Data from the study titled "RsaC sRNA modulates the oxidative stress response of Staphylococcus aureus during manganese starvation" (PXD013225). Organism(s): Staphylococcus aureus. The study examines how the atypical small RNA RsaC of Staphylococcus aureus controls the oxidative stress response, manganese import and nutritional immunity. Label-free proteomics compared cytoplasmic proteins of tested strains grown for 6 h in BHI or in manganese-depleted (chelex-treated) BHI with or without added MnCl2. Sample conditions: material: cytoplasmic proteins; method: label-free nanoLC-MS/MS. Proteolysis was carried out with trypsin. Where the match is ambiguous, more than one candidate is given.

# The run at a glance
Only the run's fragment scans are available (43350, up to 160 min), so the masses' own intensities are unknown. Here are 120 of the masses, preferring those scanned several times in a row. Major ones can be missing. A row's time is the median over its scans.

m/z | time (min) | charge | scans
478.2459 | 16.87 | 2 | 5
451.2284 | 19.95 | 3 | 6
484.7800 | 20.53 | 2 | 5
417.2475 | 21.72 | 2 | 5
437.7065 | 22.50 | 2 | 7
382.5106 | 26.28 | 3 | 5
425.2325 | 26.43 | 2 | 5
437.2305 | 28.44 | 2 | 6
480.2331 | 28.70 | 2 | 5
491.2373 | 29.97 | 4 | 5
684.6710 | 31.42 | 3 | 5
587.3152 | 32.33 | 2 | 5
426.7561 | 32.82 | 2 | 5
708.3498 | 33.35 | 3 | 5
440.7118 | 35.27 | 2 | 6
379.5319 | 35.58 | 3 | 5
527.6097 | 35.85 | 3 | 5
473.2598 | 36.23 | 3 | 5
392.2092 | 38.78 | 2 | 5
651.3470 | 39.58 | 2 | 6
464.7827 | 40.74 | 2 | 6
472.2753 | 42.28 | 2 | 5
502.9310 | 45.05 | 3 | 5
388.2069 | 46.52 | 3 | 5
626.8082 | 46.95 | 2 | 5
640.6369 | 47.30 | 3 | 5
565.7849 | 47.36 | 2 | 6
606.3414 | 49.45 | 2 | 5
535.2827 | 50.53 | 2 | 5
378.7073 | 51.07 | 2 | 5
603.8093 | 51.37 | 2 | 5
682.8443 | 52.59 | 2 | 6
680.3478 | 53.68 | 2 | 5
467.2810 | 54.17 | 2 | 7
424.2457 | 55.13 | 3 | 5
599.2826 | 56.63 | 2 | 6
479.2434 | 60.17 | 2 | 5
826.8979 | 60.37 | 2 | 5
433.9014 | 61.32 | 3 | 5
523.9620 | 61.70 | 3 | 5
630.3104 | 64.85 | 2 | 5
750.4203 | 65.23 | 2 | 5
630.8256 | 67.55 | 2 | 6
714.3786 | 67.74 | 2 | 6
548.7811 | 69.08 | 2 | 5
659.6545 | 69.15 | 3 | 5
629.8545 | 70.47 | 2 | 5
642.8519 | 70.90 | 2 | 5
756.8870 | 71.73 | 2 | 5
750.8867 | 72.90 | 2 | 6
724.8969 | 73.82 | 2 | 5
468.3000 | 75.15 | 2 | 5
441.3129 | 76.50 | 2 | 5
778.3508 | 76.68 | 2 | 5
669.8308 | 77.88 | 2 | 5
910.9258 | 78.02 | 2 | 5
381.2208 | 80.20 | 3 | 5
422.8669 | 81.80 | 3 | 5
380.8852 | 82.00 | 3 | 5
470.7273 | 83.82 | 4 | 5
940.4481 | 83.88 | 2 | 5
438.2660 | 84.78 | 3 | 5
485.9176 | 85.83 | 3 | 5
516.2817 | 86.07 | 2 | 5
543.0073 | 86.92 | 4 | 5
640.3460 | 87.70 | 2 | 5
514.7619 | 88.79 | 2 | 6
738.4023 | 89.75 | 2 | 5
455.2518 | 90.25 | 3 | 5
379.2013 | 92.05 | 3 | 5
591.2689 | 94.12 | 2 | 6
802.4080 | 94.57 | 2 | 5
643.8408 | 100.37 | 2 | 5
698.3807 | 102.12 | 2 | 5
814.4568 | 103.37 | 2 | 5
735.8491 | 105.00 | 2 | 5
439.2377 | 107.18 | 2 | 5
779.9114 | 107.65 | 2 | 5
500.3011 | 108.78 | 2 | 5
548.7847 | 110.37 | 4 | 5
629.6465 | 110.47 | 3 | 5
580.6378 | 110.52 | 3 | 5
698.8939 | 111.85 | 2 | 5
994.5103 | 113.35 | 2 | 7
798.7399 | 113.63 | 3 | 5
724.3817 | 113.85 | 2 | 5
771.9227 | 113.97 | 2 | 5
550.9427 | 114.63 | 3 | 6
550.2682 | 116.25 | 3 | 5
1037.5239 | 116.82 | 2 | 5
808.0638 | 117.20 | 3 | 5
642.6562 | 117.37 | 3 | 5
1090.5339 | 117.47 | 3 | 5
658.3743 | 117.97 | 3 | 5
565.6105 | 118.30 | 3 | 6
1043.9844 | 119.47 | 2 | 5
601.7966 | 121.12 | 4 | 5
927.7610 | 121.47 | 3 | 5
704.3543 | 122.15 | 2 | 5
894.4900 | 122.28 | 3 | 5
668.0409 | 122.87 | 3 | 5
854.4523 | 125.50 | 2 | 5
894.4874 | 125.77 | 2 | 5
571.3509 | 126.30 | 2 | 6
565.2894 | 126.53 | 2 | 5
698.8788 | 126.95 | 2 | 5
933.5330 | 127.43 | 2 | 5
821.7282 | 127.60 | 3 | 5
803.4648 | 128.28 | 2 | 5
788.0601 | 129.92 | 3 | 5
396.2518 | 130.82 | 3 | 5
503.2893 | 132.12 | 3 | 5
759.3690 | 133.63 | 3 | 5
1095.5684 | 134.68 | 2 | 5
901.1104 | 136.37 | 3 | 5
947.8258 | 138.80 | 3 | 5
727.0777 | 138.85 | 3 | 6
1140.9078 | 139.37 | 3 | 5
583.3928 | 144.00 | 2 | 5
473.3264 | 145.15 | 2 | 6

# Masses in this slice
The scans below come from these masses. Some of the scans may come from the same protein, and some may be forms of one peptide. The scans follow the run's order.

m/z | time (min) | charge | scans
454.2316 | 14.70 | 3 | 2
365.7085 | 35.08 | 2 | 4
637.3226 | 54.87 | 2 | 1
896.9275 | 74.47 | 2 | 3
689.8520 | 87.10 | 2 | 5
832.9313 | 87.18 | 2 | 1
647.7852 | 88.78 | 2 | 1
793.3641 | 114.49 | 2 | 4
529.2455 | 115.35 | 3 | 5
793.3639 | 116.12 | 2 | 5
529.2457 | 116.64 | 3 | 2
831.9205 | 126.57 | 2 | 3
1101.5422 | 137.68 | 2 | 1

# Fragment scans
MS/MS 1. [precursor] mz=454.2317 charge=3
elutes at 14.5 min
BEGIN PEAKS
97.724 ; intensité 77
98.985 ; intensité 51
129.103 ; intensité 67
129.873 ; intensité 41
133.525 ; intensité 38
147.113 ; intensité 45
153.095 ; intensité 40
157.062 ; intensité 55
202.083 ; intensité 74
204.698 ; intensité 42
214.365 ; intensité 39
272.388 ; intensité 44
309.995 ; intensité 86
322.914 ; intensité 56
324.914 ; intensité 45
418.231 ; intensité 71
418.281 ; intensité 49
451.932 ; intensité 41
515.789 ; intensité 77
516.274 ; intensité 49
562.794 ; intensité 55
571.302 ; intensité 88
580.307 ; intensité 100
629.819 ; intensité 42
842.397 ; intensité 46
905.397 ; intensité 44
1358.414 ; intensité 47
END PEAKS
Interpretation: SNENQNKKAAEK
Est. probability: 0.85
Protein: Uncharacterized protein (SAMEA1466929_02056, A0AAX2K1X5)
Explained peaks:
y1-H2O: 129.103
y1: 147.113
b2: 202.083
y4: 418.231
y9(2+): 515.789
y10-H2O(2+): 571.302
y10(2+): 580.307

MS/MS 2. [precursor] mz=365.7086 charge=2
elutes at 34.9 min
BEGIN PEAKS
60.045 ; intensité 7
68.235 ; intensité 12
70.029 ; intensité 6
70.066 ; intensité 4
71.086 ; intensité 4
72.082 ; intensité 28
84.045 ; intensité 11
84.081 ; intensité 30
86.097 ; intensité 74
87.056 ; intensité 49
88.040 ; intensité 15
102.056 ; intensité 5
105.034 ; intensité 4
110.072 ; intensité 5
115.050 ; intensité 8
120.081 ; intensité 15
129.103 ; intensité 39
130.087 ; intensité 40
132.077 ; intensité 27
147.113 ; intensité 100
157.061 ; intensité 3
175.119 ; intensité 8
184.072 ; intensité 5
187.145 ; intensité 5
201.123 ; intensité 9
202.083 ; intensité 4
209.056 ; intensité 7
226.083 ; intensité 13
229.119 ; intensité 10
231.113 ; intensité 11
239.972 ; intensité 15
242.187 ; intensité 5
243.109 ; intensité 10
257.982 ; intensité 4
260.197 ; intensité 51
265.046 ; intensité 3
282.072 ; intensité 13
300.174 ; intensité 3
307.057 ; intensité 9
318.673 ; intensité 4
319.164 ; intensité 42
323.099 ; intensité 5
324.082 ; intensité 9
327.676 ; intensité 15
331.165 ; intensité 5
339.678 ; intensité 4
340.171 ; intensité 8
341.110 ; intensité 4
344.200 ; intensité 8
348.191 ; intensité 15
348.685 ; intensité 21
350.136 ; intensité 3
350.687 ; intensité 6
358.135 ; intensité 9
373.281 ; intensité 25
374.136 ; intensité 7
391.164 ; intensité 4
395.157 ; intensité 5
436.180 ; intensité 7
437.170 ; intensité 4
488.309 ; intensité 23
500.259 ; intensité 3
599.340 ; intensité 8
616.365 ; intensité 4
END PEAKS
Interpretation: NSTAPLK
Est. probability: 0.25
Protein: Uncharacterized protein (D7S40_05230, A0A641A9Y4), if the peptide is right
Explained peaks:
Imm-S: 60.045
Imm-P: 70.066
Imm-K-NH3: 84.081
Imm-L/I: 86.097
a1: 87.056
y1-H2O: 129.103
y1-NH3: 130.087
y1: 147.113
b2-H2O: 184.072
b2: 202.083
y2-H2O: 242.187
y2: 260.197
y6-NH3(2+): 300.174
y6-NH3: 599.340
y6: 616.365

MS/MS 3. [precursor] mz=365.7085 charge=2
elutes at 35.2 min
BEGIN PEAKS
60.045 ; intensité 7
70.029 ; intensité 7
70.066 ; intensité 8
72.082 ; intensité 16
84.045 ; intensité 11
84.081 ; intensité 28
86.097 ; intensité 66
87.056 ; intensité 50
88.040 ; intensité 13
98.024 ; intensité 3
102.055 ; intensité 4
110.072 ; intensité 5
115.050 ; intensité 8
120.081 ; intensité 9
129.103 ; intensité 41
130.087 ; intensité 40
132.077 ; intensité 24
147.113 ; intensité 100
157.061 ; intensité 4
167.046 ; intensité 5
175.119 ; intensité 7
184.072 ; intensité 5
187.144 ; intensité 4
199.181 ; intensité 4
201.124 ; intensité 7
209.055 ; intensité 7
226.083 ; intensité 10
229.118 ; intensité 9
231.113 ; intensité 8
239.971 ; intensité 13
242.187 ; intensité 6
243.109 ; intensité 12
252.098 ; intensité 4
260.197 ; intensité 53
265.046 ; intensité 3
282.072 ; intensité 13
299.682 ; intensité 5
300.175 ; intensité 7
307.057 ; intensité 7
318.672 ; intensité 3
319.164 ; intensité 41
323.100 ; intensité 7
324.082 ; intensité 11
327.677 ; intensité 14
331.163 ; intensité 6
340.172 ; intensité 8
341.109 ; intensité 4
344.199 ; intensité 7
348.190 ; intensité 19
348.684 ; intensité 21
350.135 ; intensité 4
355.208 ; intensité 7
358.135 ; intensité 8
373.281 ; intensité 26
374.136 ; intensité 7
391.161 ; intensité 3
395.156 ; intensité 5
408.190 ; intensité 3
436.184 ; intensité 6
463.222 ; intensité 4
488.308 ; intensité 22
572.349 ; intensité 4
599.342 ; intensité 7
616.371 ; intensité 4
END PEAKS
Interpretation: unknown

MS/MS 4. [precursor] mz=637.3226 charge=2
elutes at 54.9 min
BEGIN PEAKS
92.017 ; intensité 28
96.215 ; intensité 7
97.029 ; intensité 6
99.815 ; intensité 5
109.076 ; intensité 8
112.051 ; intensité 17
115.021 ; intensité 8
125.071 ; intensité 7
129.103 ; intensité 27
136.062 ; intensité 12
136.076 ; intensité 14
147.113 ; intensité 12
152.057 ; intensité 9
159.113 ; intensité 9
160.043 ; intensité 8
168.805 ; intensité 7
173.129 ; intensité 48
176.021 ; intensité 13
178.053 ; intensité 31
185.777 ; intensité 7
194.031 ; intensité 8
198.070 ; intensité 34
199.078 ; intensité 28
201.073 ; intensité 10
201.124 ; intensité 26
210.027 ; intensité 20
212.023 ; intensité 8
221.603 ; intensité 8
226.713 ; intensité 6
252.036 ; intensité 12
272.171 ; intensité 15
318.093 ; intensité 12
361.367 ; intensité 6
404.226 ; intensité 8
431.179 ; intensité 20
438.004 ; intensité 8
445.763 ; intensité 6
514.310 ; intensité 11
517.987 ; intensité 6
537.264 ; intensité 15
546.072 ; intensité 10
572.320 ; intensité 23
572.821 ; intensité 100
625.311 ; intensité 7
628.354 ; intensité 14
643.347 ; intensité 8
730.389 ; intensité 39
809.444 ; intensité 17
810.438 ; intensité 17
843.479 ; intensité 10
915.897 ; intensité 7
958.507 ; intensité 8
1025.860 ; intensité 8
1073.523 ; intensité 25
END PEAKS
Interpretation: SLDDISENKPR
Est. probability: 0.99
Protein: NYN domain-containing protein (E1948_00090, A0AAE2ZTY0)
Explained peaks:
a2: 173.129
b2: 201.124
y2: 272.171
b4: 431.179
y4: 514.310
y9(2+): 537.264
y5: 643.347
y6: 730.389
y7: 843.479
y8: 958.507
y9: 1073.523

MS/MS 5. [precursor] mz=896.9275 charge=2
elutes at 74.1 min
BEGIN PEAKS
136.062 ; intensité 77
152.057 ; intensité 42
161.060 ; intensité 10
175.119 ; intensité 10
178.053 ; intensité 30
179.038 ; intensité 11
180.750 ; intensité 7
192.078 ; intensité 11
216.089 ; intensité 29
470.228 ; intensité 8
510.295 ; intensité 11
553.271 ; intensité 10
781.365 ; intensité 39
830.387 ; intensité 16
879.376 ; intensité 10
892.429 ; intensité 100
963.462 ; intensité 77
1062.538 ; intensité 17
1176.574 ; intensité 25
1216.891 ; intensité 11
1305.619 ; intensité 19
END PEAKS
Interpretation: ASDTLENVAPNQSYQR
Est. probability: 0.90
Protein: Phosphoglycerate mutase (gpmA_1, A0A0U1MHV8)
Explained peaks:
y1: 175.119
b5-H2O: 470.228
y4: 553.271
b8: 830.387
y7: 892.429
y8: 963.462
y9: 1062.538
y10: 1176.574
y11: 1305.619

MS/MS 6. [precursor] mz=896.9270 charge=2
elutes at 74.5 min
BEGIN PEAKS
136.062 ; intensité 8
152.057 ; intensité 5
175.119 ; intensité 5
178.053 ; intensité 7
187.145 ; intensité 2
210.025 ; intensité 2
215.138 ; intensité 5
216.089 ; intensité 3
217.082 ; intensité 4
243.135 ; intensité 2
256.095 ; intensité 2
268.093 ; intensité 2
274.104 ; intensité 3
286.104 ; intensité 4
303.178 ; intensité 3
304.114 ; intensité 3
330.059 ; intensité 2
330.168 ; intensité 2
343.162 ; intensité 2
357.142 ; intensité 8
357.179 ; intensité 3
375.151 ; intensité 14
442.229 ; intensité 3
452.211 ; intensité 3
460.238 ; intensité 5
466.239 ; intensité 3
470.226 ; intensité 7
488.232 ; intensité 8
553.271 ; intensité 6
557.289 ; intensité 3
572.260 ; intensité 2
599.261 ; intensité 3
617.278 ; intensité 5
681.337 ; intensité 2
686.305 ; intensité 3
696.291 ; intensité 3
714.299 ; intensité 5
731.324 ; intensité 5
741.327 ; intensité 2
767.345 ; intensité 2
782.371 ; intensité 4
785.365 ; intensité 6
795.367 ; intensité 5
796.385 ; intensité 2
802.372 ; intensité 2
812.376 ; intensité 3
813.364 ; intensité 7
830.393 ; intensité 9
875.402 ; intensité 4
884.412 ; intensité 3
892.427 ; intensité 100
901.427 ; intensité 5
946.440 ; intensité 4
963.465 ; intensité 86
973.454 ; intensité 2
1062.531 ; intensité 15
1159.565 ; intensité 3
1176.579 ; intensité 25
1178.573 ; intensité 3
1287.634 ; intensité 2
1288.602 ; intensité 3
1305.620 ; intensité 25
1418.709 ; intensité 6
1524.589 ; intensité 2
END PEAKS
Same precursor as scan 5 and at about the same time. Shared peaks include that scan's b8, y1, y4, y7, y8, y9, y10 and y11.
Interpretation: ASDTLENVAPNQSYQR
Est. probability: 0.99
Protein: Phosphoglycerate mutase (gpmA_1, A0A0U1MHV8)
Explained peaks:
y1: 175.119
TL-CO internal: 187.145
TL internal: 215.138
DT internal: 217.082
LE internal: 243.135
b3-H2O: 256.095
b3: 274.104
SDT-H2O internal: 286.104
y2: 303.178
SDT internal: 304.114
DTL internal: 330.168
ENV internal: 343.162
b4-H2O: 357.142
LEN internal: 357.179
b4: 375.151
a5: 460.238
y3: 466.239
b5-H2O: 470.226
b5: 488.232
y4: 553.271
b6-H2O: 599.261
b6: 617.278
y5: 681.337
b7-NH3: 714.299
b7: 731.324
y6: 795.367
b8-H2O: 812.376
b8-NH3: 813.364
b8: 830.393
y7-NH3: 875.402
y7: 892.427
b9: 901.427
y8-NH3: 946.440
y8: 963.465
y9: 1062.531
y10: 1176.579
y11-NH3: 1288.602
y11: 1305.620
y12: 1418.709

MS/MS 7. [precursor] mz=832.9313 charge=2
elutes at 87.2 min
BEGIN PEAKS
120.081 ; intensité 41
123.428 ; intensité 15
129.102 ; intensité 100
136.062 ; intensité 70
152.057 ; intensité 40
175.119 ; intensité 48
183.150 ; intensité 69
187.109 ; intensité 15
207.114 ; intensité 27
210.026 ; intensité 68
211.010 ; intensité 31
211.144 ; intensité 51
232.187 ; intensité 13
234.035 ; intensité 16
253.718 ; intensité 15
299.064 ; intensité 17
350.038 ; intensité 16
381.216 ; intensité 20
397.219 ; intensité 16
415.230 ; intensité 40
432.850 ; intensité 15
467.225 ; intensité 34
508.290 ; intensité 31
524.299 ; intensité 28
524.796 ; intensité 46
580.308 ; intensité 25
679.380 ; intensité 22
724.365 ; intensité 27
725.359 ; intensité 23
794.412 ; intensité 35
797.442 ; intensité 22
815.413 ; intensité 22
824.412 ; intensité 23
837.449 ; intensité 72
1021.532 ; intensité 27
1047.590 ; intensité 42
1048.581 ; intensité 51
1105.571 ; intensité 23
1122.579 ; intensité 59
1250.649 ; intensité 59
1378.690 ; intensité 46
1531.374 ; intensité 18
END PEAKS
Interpretation: ASKQQTNIDVIYER
Est. probability: 0.99
Protein: Alpha-hemolysin (hly, P09616)
Explained peaks:
y1: 175.119
b4-H2O: 397.219
b4: 415.230
y3: 467.225
y4: 580.308
y5: 679.380
y6: 794.412
y8: 1021.532
y9: 1122.579
y10: 1250.649
y11: 1378.690

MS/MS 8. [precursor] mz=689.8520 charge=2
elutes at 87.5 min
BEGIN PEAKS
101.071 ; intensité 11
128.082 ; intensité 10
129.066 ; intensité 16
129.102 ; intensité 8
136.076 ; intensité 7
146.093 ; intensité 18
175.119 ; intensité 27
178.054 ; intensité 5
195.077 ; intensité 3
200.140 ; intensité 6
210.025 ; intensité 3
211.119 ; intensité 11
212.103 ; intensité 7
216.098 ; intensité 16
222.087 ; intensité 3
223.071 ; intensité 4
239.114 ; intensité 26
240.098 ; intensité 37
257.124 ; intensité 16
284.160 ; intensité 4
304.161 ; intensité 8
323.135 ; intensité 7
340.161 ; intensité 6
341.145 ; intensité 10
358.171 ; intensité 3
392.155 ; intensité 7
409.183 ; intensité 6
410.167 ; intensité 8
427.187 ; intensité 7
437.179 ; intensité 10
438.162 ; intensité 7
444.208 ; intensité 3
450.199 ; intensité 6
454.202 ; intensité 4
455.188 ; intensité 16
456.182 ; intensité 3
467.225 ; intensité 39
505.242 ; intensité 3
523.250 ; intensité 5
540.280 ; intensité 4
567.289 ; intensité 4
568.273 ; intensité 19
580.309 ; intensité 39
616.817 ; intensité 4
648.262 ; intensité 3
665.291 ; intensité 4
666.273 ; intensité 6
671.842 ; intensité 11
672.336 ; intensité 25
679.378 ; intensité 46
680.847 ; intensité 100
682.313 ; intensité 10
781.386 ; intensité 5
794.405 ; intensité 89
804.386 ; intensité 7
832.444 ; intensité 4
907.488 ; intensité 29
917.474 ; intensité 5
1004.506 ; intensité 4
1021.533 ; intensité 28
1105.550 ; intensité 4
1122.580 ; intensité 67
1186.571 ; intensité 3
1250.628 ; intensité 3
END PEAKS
Compared with scan 7, this peptide measures about 286.16 Da lighter. Shared peaks include scan 7's y1, y3, y4, y5, y6, y8, y9 and y10.
Interpretation: QQTNIDVIYER
Est. probability: 0.99
Protein: Alpha-hemolysin (hly, P09616)
Explained peaks:
a1: 101.071
Imm-Y: 136.076
y1: 175.119
TN internal: 216.098
b2-H2O: 239.114
b2-NH3: 240.098
b2: 257.124
y2: 304.161
b3-H2O: 340.161
b3-NH3: 341.145
b3: 358.171
TNID internal: 444.208
y3-NH3: 450.199
b4-H2O: 454.202
b4-NH3: 455.188
y3: 467.225
b5-H2O: 567.289
b5-NH3: 568.273
y4: 580.309
y10-H2O(2+): 616.817
y5: 679.378
p-H2O(2+): 680.847
b6-H2O: 682.313
b7-H2O: 781.386
y6: 794.405
y7: 907.488
y8-NH3: 1004.506
y8: 1021.533
y9-NH3: 1105.550
y9: 1122.580
b10-H2O: 1186.571
y10: 1250.628

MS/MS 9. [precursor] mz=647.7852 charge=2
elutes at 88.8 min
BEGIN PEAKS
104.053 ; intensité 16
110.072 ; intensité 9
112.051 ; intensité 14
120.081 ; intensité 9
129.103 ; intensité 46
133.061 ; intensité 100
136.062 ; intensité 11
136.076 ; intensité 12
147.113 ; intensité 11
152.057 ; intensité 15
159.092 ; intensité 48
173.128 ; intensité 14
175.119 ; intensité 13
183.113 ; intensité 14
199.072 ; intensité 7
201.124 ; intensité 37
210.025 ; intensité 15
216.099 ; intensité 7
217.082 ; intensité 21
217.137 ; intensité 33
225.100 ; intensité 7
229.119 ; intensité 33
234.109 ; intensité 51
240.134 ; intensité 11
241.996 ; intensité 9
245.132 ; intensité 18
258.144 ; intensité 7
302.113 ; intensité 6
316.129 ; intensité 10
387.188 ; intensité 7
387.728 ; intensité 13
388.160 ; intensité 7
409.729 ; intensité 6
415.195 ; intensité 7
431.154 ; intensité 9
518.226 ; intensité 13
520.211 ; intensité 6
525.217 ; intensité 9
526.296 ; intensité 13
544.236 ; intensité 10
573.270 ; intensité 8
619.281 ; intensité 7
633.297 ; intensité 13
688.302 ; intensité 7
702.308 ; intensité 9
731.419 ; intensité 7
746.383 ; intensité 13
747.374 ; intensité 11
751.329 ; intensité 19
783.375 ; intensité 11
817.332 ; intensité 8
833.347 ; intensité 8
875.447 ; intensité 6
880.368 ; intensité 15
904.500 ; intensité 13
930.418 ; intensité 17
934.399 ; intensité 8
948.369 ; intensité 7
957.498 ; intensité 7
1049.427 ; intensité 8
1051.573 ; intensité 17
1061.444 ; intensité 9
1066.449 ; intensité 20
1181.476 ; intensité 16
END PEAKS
Interpretation: IDWEKEEMTN
Est. probability: 0.99
Protein: Alpha-hemolysin (hly, P09616)
Explained peaks:
Imm-M: 104.053
y1: 133.061
Imm-W: 159.092
a2: 201.124
y2-H2O: 216.099
y2-NH3: 217.082
b2: 229.119
y2: 234.109
EK-H2O internal: 240.134
EK internal: 258.144
DW internal: 302.113
WE internal: 316.129
EKE internal: 387.188
b3: 415.195
DWE internal: 431.154
KEEM internal: 518.226
y8-NH3(2+): 525.217
b4: 544.236
y6: 751.329
b6-H2O: 783.375
y7: 880.368
b7: 930.418
y8-NH3: 1049.427
b8: 1061.444
y8: 1066.449
y9: 1181.476

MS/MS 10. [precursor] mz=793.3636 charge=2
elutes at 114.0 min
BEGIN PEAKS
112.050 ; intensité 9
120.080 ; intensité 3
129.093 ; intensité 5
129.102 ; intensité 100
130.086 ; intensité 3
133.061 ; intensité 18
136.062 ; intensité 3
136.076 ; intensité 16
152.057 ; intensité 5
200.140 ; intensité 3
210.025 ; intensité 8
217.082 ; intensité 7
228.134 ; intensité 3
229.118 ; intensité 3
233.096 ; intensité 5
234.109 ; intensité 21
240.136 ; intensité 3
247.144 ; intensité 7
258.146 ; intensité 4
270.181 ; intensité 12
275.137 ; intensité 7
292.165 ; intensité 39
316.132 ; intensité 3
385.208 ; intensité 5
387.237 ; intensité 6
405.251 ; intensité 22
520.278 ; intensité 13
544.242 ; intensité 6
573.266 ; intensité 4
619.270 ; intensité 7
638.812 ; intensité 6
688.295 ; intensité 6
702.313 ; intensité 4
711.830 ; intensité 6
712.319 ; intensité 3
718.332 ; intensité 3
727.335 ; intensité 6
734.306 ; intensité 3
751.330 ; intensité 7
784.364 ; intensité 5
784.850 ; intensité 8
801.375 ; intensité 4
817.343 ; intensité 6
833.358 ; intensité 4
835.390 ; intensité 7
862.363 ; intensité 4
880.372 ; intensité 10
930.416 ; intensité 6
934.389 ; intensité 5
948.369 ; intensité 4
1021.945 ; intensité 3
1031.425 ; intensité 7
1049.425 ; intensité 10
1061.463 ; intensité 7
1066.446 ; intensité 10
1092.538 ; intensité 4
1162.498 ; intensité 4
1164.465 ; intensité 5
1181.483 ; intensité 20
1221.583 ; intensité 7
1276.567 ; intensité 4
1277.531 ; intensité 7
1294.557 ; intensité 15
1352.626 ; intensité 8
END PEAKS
Relative to scan 9, this peptide measures about 291.16 Da heavier. The peaks in common include that scan's y1, y2, y6, y7, y8 and y9. Moved by the same mass: that scan's b2 to 520.278 (b4 here), b4 to 835.390 (b6 here), b7 to 1221.583 (b9 here), b8 to 1352.626 (b10 here).
Interpretation: YKIDWEKEEMTN
Est. probability: 0.99
Protein: Alpha-hemolysin (hly, P09616)
Explained peaks:
y1: 133.061
Imm-Y: 136.076
y2-NH3: 217.082
ID internal: 229.118
MT internal: 233.096
y2: 234.109
EK-H2O internal: 240.136
EK internal: 258.146
b2-NH3: 275.137
b2: 292.165
WE internal: 316.132
b3-H2O: 387.237
b3: 405.251
b4: 520.278
IDWE internal: 544.242
WEKE internal: 573.266
y11(2+): 711.830
b11-H2O(2+): 718.332
b11(2+): 727.335
y6-NH3: 734.306
y6: 751.330
p-H2O(2+): 784.364
p-NH3(2+): 784.850
b6: 835.390
y7-H2O: 862.363
y7: 880.372
y8-NH3: 1049.425
y8: 1066.446
b8: 1092.538
y9-NH3: 1164.465
y9: 1181.483
b9: 1221.583
y10-H2O: 1276.567
y10-NH3: 1277.531
y10: 1294.557
b10: 1352.626

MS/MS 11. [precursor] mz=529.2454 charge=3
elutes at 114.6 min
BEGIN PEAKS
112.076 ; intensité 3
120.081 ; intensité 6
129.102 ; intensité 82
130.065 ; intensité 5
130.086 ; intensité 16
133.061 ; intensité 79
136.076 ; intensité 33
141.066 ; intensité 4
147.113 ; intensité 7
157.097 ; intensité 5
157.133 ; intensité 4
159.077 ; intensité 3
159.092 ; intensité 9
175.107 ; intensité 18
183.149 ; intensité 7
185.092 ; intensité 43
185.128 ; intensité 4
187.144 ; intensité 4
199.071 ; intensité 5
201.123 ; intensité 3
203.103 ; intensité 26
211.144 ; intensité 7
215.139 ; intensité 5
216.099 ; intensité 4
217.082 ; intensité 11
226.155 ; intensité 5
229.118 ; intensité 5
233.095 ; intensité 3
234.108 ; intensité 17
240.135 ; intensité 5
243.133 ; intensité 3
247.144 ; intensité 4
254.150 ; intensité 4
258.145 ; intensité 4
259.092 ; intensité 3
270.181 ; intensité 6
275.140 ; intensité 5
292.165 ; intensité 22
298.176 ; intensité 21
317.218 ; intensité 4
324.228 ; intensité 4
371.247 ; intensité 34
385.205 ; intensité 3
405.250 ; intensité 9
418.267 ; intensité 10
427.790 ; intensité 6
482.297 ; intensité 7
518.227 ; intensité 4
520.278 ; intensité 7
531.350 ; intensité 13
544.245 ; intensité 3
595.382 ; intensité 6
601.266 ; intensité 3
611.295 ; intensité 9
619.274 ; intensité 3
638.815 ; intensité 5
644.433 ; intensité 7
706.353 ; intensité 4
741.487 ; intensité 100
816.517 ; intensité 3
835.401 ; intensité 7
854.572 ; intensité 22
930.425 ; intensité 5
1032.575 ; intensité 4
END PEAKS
Same neutral mass as scan 10, at another charge. The peaks in common include that scan's b2, b3, b4, b6, y1 and y2.
Interpretation: YKIDWEKEEMTN
Est. probability: 0.99
Protein: Alpha-hemolysin (hly, P09616)
Explained peaks:
y1: 133.061
Imm-Y: 136.076
Imm-W: 159.092
y2-H2O: 216.099
y2-NH3: 217.082
y2: 234.108
b2-NH3: 275.140
b2: 292.165
b3: 405.250
KEEM internal: 518.227
b4: 520.278
IDWE internal: 544.245
b9(2+): 611.295
b5: 706.353
b6: 835.401
Likely also present: TTLPILTGIK/2 at m/z 528.84, with y1 147.113, b2 203.103, y3 317.218, y4 418.267, y5 531.350, y6 644.433, y7 741.487, y8 854.572

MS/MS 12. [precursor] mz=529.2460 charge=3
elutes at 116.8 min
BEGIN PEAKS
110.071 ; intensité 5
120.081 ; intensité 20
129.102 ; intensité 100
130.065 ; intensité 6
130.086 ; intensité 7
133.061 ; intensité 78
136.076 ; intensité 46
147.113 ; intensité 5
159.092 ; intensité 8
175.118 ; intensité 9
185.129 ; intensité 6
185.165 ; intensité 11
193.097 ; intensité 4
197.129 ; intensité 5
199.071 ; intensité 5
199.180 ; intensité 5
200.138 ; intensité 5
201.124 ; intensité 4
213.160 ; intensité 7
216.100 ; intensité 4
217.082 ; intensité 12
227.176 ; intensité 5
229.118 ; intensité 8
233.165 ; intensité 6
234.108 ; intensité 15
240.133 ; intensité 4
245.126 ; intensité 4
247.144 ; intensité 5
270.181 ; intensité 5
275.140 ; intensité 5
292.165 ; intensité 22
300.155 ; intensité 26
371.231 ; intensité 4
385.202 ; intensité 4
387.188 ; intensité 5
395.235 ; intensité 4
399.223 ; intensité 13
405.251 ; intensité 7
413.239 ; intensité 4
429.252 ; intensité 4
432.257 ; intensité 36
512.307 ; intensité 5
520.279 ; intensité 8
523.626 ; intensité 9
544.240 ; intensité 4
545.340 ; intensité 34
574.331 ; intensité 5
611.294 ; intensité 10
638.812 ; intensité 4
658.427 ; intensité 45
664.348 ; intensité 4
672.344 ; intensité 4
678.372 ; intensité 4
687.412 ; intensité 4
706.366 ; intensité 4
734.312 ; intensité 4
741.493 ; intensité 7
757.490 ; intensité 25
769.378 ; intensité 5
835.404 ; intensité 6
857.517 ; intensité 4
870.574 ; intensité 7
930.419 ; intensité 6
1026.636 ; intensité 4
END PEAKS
The same precursor as scan 11, but 2 min later. Shared peaks include that scan's b2, b3, b4, b5, b6, b9(2+), y1 and y2.
Interpretation: YKIDWEKEEMTN
Est. probability: 0.99
Protein: Alpha-hemolysin (hly, P09616)
Explained peaks:
y1: 133.061
Imm-Y: 136.076
Imm-W: 159.092
y2-H2O: 216.100
y2-NH3: 217.082
y2: 234.108
b2-NH3: 275.140
b2: 292.165
EKE internal: 387.188
b3: 405.251
b4: 520.279
IDWE internal: 544.240
b9(2+): 611.294
b5: 706.366
y6-NH3: 734.312
b6: 835.404

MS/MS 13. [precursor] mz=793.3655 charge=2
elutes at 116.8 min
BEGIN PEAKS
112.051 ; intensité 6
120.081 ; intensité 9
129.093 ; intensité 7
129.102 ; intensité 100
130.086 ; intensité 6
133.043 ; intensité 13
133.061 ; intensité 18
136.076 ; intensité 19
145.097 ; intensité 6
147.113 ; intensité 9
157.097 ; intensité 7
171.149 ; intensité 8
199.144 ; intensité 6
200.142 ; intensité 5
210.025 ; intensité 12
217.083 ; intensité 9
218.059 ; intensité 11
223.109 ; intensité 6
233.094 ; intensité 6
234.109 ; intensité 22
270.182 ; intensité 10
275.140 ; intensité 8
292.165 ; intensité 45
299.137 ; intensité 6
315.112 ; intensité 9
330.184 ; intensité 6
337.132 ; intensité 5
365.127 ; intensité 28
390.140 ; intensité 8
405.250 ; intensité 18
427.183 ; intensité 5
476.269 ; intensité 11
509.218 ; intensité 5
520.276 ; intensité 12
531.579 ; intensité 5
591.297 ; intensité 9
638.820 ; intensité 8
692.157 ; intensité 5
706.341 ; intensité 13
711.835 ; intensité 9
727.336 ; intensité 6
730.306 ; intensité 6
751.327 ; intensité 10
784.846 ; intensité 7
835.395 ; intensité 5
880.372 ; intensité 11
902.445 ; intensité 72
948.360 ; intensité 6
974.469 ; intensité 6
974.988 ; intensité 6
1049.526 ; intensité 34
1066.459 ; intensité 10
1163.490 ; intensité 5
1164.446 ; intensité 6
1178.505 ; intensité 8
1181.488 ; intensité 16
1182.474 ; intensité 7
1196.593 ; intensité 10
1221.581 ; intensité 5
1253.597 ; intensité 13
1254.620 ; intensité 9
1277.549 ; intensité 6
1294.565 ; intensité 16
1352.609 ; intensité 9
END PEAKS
The same neutral mass as scan 12, in a different charge state and at about the same time. Shared peaks include scan 12's b2, b3, b4, b6, y1 and y2.
Interpretation: YKIDWEKEEMTN
Est. probability: 0.99
Protein: Alpha-hemolysin (hly, P09616)
Explained peaks:
y1: 133.061
Imm-Y: 136.076
y2-NH3: 217.083
y2: 234.109
b2-NH3: 275.140
b2: 292.165
b3: 405.250
b4: 520.276
y11(2+): 711.835
b11(2+): 727.336
y6: 751.327
p-NH3(2+): 784.846
b6: 835.395
y7: 880.372
y8: 1066.459
y9-NH3: 1164.446
y9: 1181.488
b9: 1221.581
y10-NH3: 1277.549
y10: 1294.565
b10: 1352.609

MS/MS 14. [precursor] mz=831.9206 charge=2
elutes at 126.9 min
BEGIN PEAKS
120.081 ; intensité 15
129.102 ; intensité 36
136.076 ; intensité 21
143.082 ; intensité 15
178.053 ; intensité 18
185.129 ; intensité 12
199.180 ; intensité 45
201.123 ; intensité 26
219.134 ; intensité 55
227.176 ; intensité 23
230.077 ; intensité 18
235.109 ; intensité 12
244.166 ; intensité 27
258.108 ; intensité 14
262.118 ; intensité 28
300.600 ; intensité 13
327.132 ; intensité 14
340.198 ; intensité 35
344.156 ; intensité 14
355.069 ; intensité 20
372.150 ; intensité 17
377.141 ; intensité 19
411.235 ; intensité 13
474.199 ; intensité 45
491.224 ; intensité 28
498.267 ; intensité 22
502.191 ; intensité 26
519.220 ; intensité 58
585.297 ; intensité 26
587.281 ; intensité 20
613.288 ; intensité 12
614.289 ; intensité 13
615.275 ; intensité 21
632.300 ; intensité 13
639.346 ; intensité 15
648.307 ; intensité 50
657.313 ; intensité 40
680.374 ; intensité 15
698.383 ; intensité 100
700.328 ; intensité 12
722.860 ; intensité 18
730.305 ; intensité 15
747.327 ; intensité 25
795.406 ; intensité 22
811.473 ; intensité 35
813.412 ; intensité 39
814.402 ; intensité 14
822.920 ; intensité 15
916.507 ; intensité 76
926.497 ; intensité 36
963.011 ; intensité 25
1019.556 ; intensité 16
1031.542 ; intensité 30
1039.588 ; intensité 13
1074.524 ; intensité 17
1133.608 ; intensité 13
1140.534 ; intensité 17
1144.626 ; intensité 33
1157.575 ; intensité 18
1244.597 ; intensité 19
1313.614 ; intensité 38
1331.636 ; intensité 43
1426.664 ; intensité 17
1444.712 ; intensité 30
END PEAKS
Interpretation: AADNFLDPNKASSLLS
Est. probability: 0.99
Protein: Alpha-hemolysin (hly, P09616)
Explained peaks:
Imm-F: 120.081
b2: 143.082
LL-CO internal: 199.180
y2-H2O: 201.123
y2: 219.134
LL internal: 227.176
DN internal: 230.077
b3: 258.108
NF internal: 262.118
DPN internal: 327.132
PNK internal: 340.198
a4: 344.156
b4: 372.150
PNKA internal: 411.235
a5: 491.224
PNKAS internal: 498.267
b5-NH3: 502.191
b5: 519.220
PNKASS internal: 585.297
b6-H2O: 614.289
b6-NH3: 615.275
b6: 632.300
b13-H2O(2+): 657.313
b14(2+): 722.860
b7-NH3: 730.305
b7: 747.327
p-H2O(2+): 822.920
y9: 916.507
y10: 1031.542
b11-NH3: 1140.534
y11: 1144.626
b11: 1157.575
b12: 1244.597
b13-H2O: 1313.614
b13: 1331.636
b14: 1444.712

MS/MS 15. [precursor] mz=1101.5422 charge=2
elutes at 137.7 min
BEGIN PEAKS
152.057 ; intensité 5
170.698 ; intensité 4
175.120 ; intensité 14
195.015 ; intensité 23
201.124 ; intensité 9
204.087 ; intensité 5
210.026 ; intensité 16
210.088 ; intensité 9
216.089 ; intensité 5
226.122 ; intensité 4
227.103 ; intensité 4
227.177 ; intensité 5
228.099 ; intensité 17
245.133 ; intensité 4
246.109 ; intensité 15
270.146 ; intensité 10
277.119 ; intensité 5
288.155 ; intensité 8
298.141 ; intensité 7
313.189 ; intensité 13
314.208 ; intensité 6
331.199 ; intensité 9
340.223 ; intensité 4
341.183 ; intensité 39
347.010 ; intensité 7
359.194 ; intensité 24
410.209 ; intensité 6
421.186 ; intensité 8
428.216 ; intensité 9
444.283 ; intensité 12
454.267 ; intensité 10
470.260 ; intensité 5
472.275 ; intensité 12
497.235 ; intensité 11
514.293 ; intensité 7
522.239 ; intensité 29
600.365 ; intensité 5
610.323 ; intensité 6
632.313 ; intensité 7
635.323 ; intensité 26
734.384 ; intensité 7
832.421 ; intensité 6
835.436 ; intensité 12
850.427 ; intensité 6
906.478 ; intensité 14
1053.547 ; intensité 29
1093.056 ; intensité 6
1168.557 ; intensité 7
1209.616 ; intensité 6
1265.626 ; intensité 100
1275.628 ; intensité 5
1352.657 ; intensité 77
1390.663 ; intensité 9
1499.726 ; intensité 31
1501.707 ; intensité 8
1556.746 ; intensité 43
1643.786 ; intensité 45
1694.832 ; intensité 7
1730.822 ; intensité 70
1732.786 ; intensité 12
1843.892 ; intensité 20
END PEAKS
Interpretation: ASSLLSSGFSPDFATVITMDR
Est. probability: 0.99
Protein: Alpha-hemolysin (hly, P09616)
Explained peaks:
y1: 175.120
SL internal: 201.124
LL internal: 227.177
b3-H2O: 228.099
b3: 246.109
SSL-H2O internal: 270.146
SSL internal: 288.155
SLL internal: 314.208
a4: 331.199
b4-H2O: 341.183
b4: 359.194
y3: 421.186
a5: 444.283
b5-H2O: 454.267
b5: 472.275
y4: 522.239
y5: 635.323
y6: 734.384
b9-H2O: 832.421
y7: 835.436
b9: 850.427
y8: 906.478
y9: 1053.547
y10: 1168.557
y11: 1265.626
y12: 1352.657
y13: 1499.726
y14: 1556.746
y15: 1643.786
y16: 1730.822
y17: 1843.892

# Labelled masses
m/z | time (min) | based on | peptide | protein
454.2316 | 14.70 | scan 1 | SNENQNKKAAEK | Uncharacterized protein (A0AAX2K1X5)
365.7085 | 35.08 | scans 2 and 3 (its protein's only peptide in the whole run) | NSTAPLK (only a guess) | Uncharacterized protein (A0A641A9Y4), if the peptide is right (rests on one peptide)
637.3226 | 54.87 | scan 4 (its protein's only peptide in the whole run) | SLDDISENKPR | NYN domain-containing protein (A0AAE2ZTY0) (rests on one peptide)
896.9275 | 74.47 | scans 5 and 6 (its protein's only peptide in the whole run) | ASDTLENVAPNQSYQR | Phosphoglycerate mutase (A0A0U1MHV8) (rests on one peptide)
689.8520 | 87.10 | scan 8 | QQTNIDVIYER | hly
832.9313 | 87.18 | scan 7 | ASKQQTNIDVIYER | hly
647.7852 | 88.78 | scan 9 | IDWEKEEMTN | hly
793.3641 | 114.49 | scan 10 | YKIDWEKEEMTN | hly
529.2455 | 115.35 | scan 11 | YKIDWEKEEMTN | hly
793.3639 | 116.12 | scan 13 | YKIDWEKEEMTN | hly
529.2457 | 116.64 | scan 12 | YKIDWEKEEMTN | hly
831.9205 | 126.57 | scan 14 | AADNFLDPNKASSLLS | hly
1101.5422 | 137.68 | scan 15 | ASSLLSSGFSPDFATVITMDR | hly

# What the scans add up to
- Scans 7, 8, 9, 10, 11, 12, 13, 14 and 15: 6 peptides of Alpha-hemolysin (hly, P09616). These scans cover residues 232-262, 264-277 and 308-319 of its 319 residues.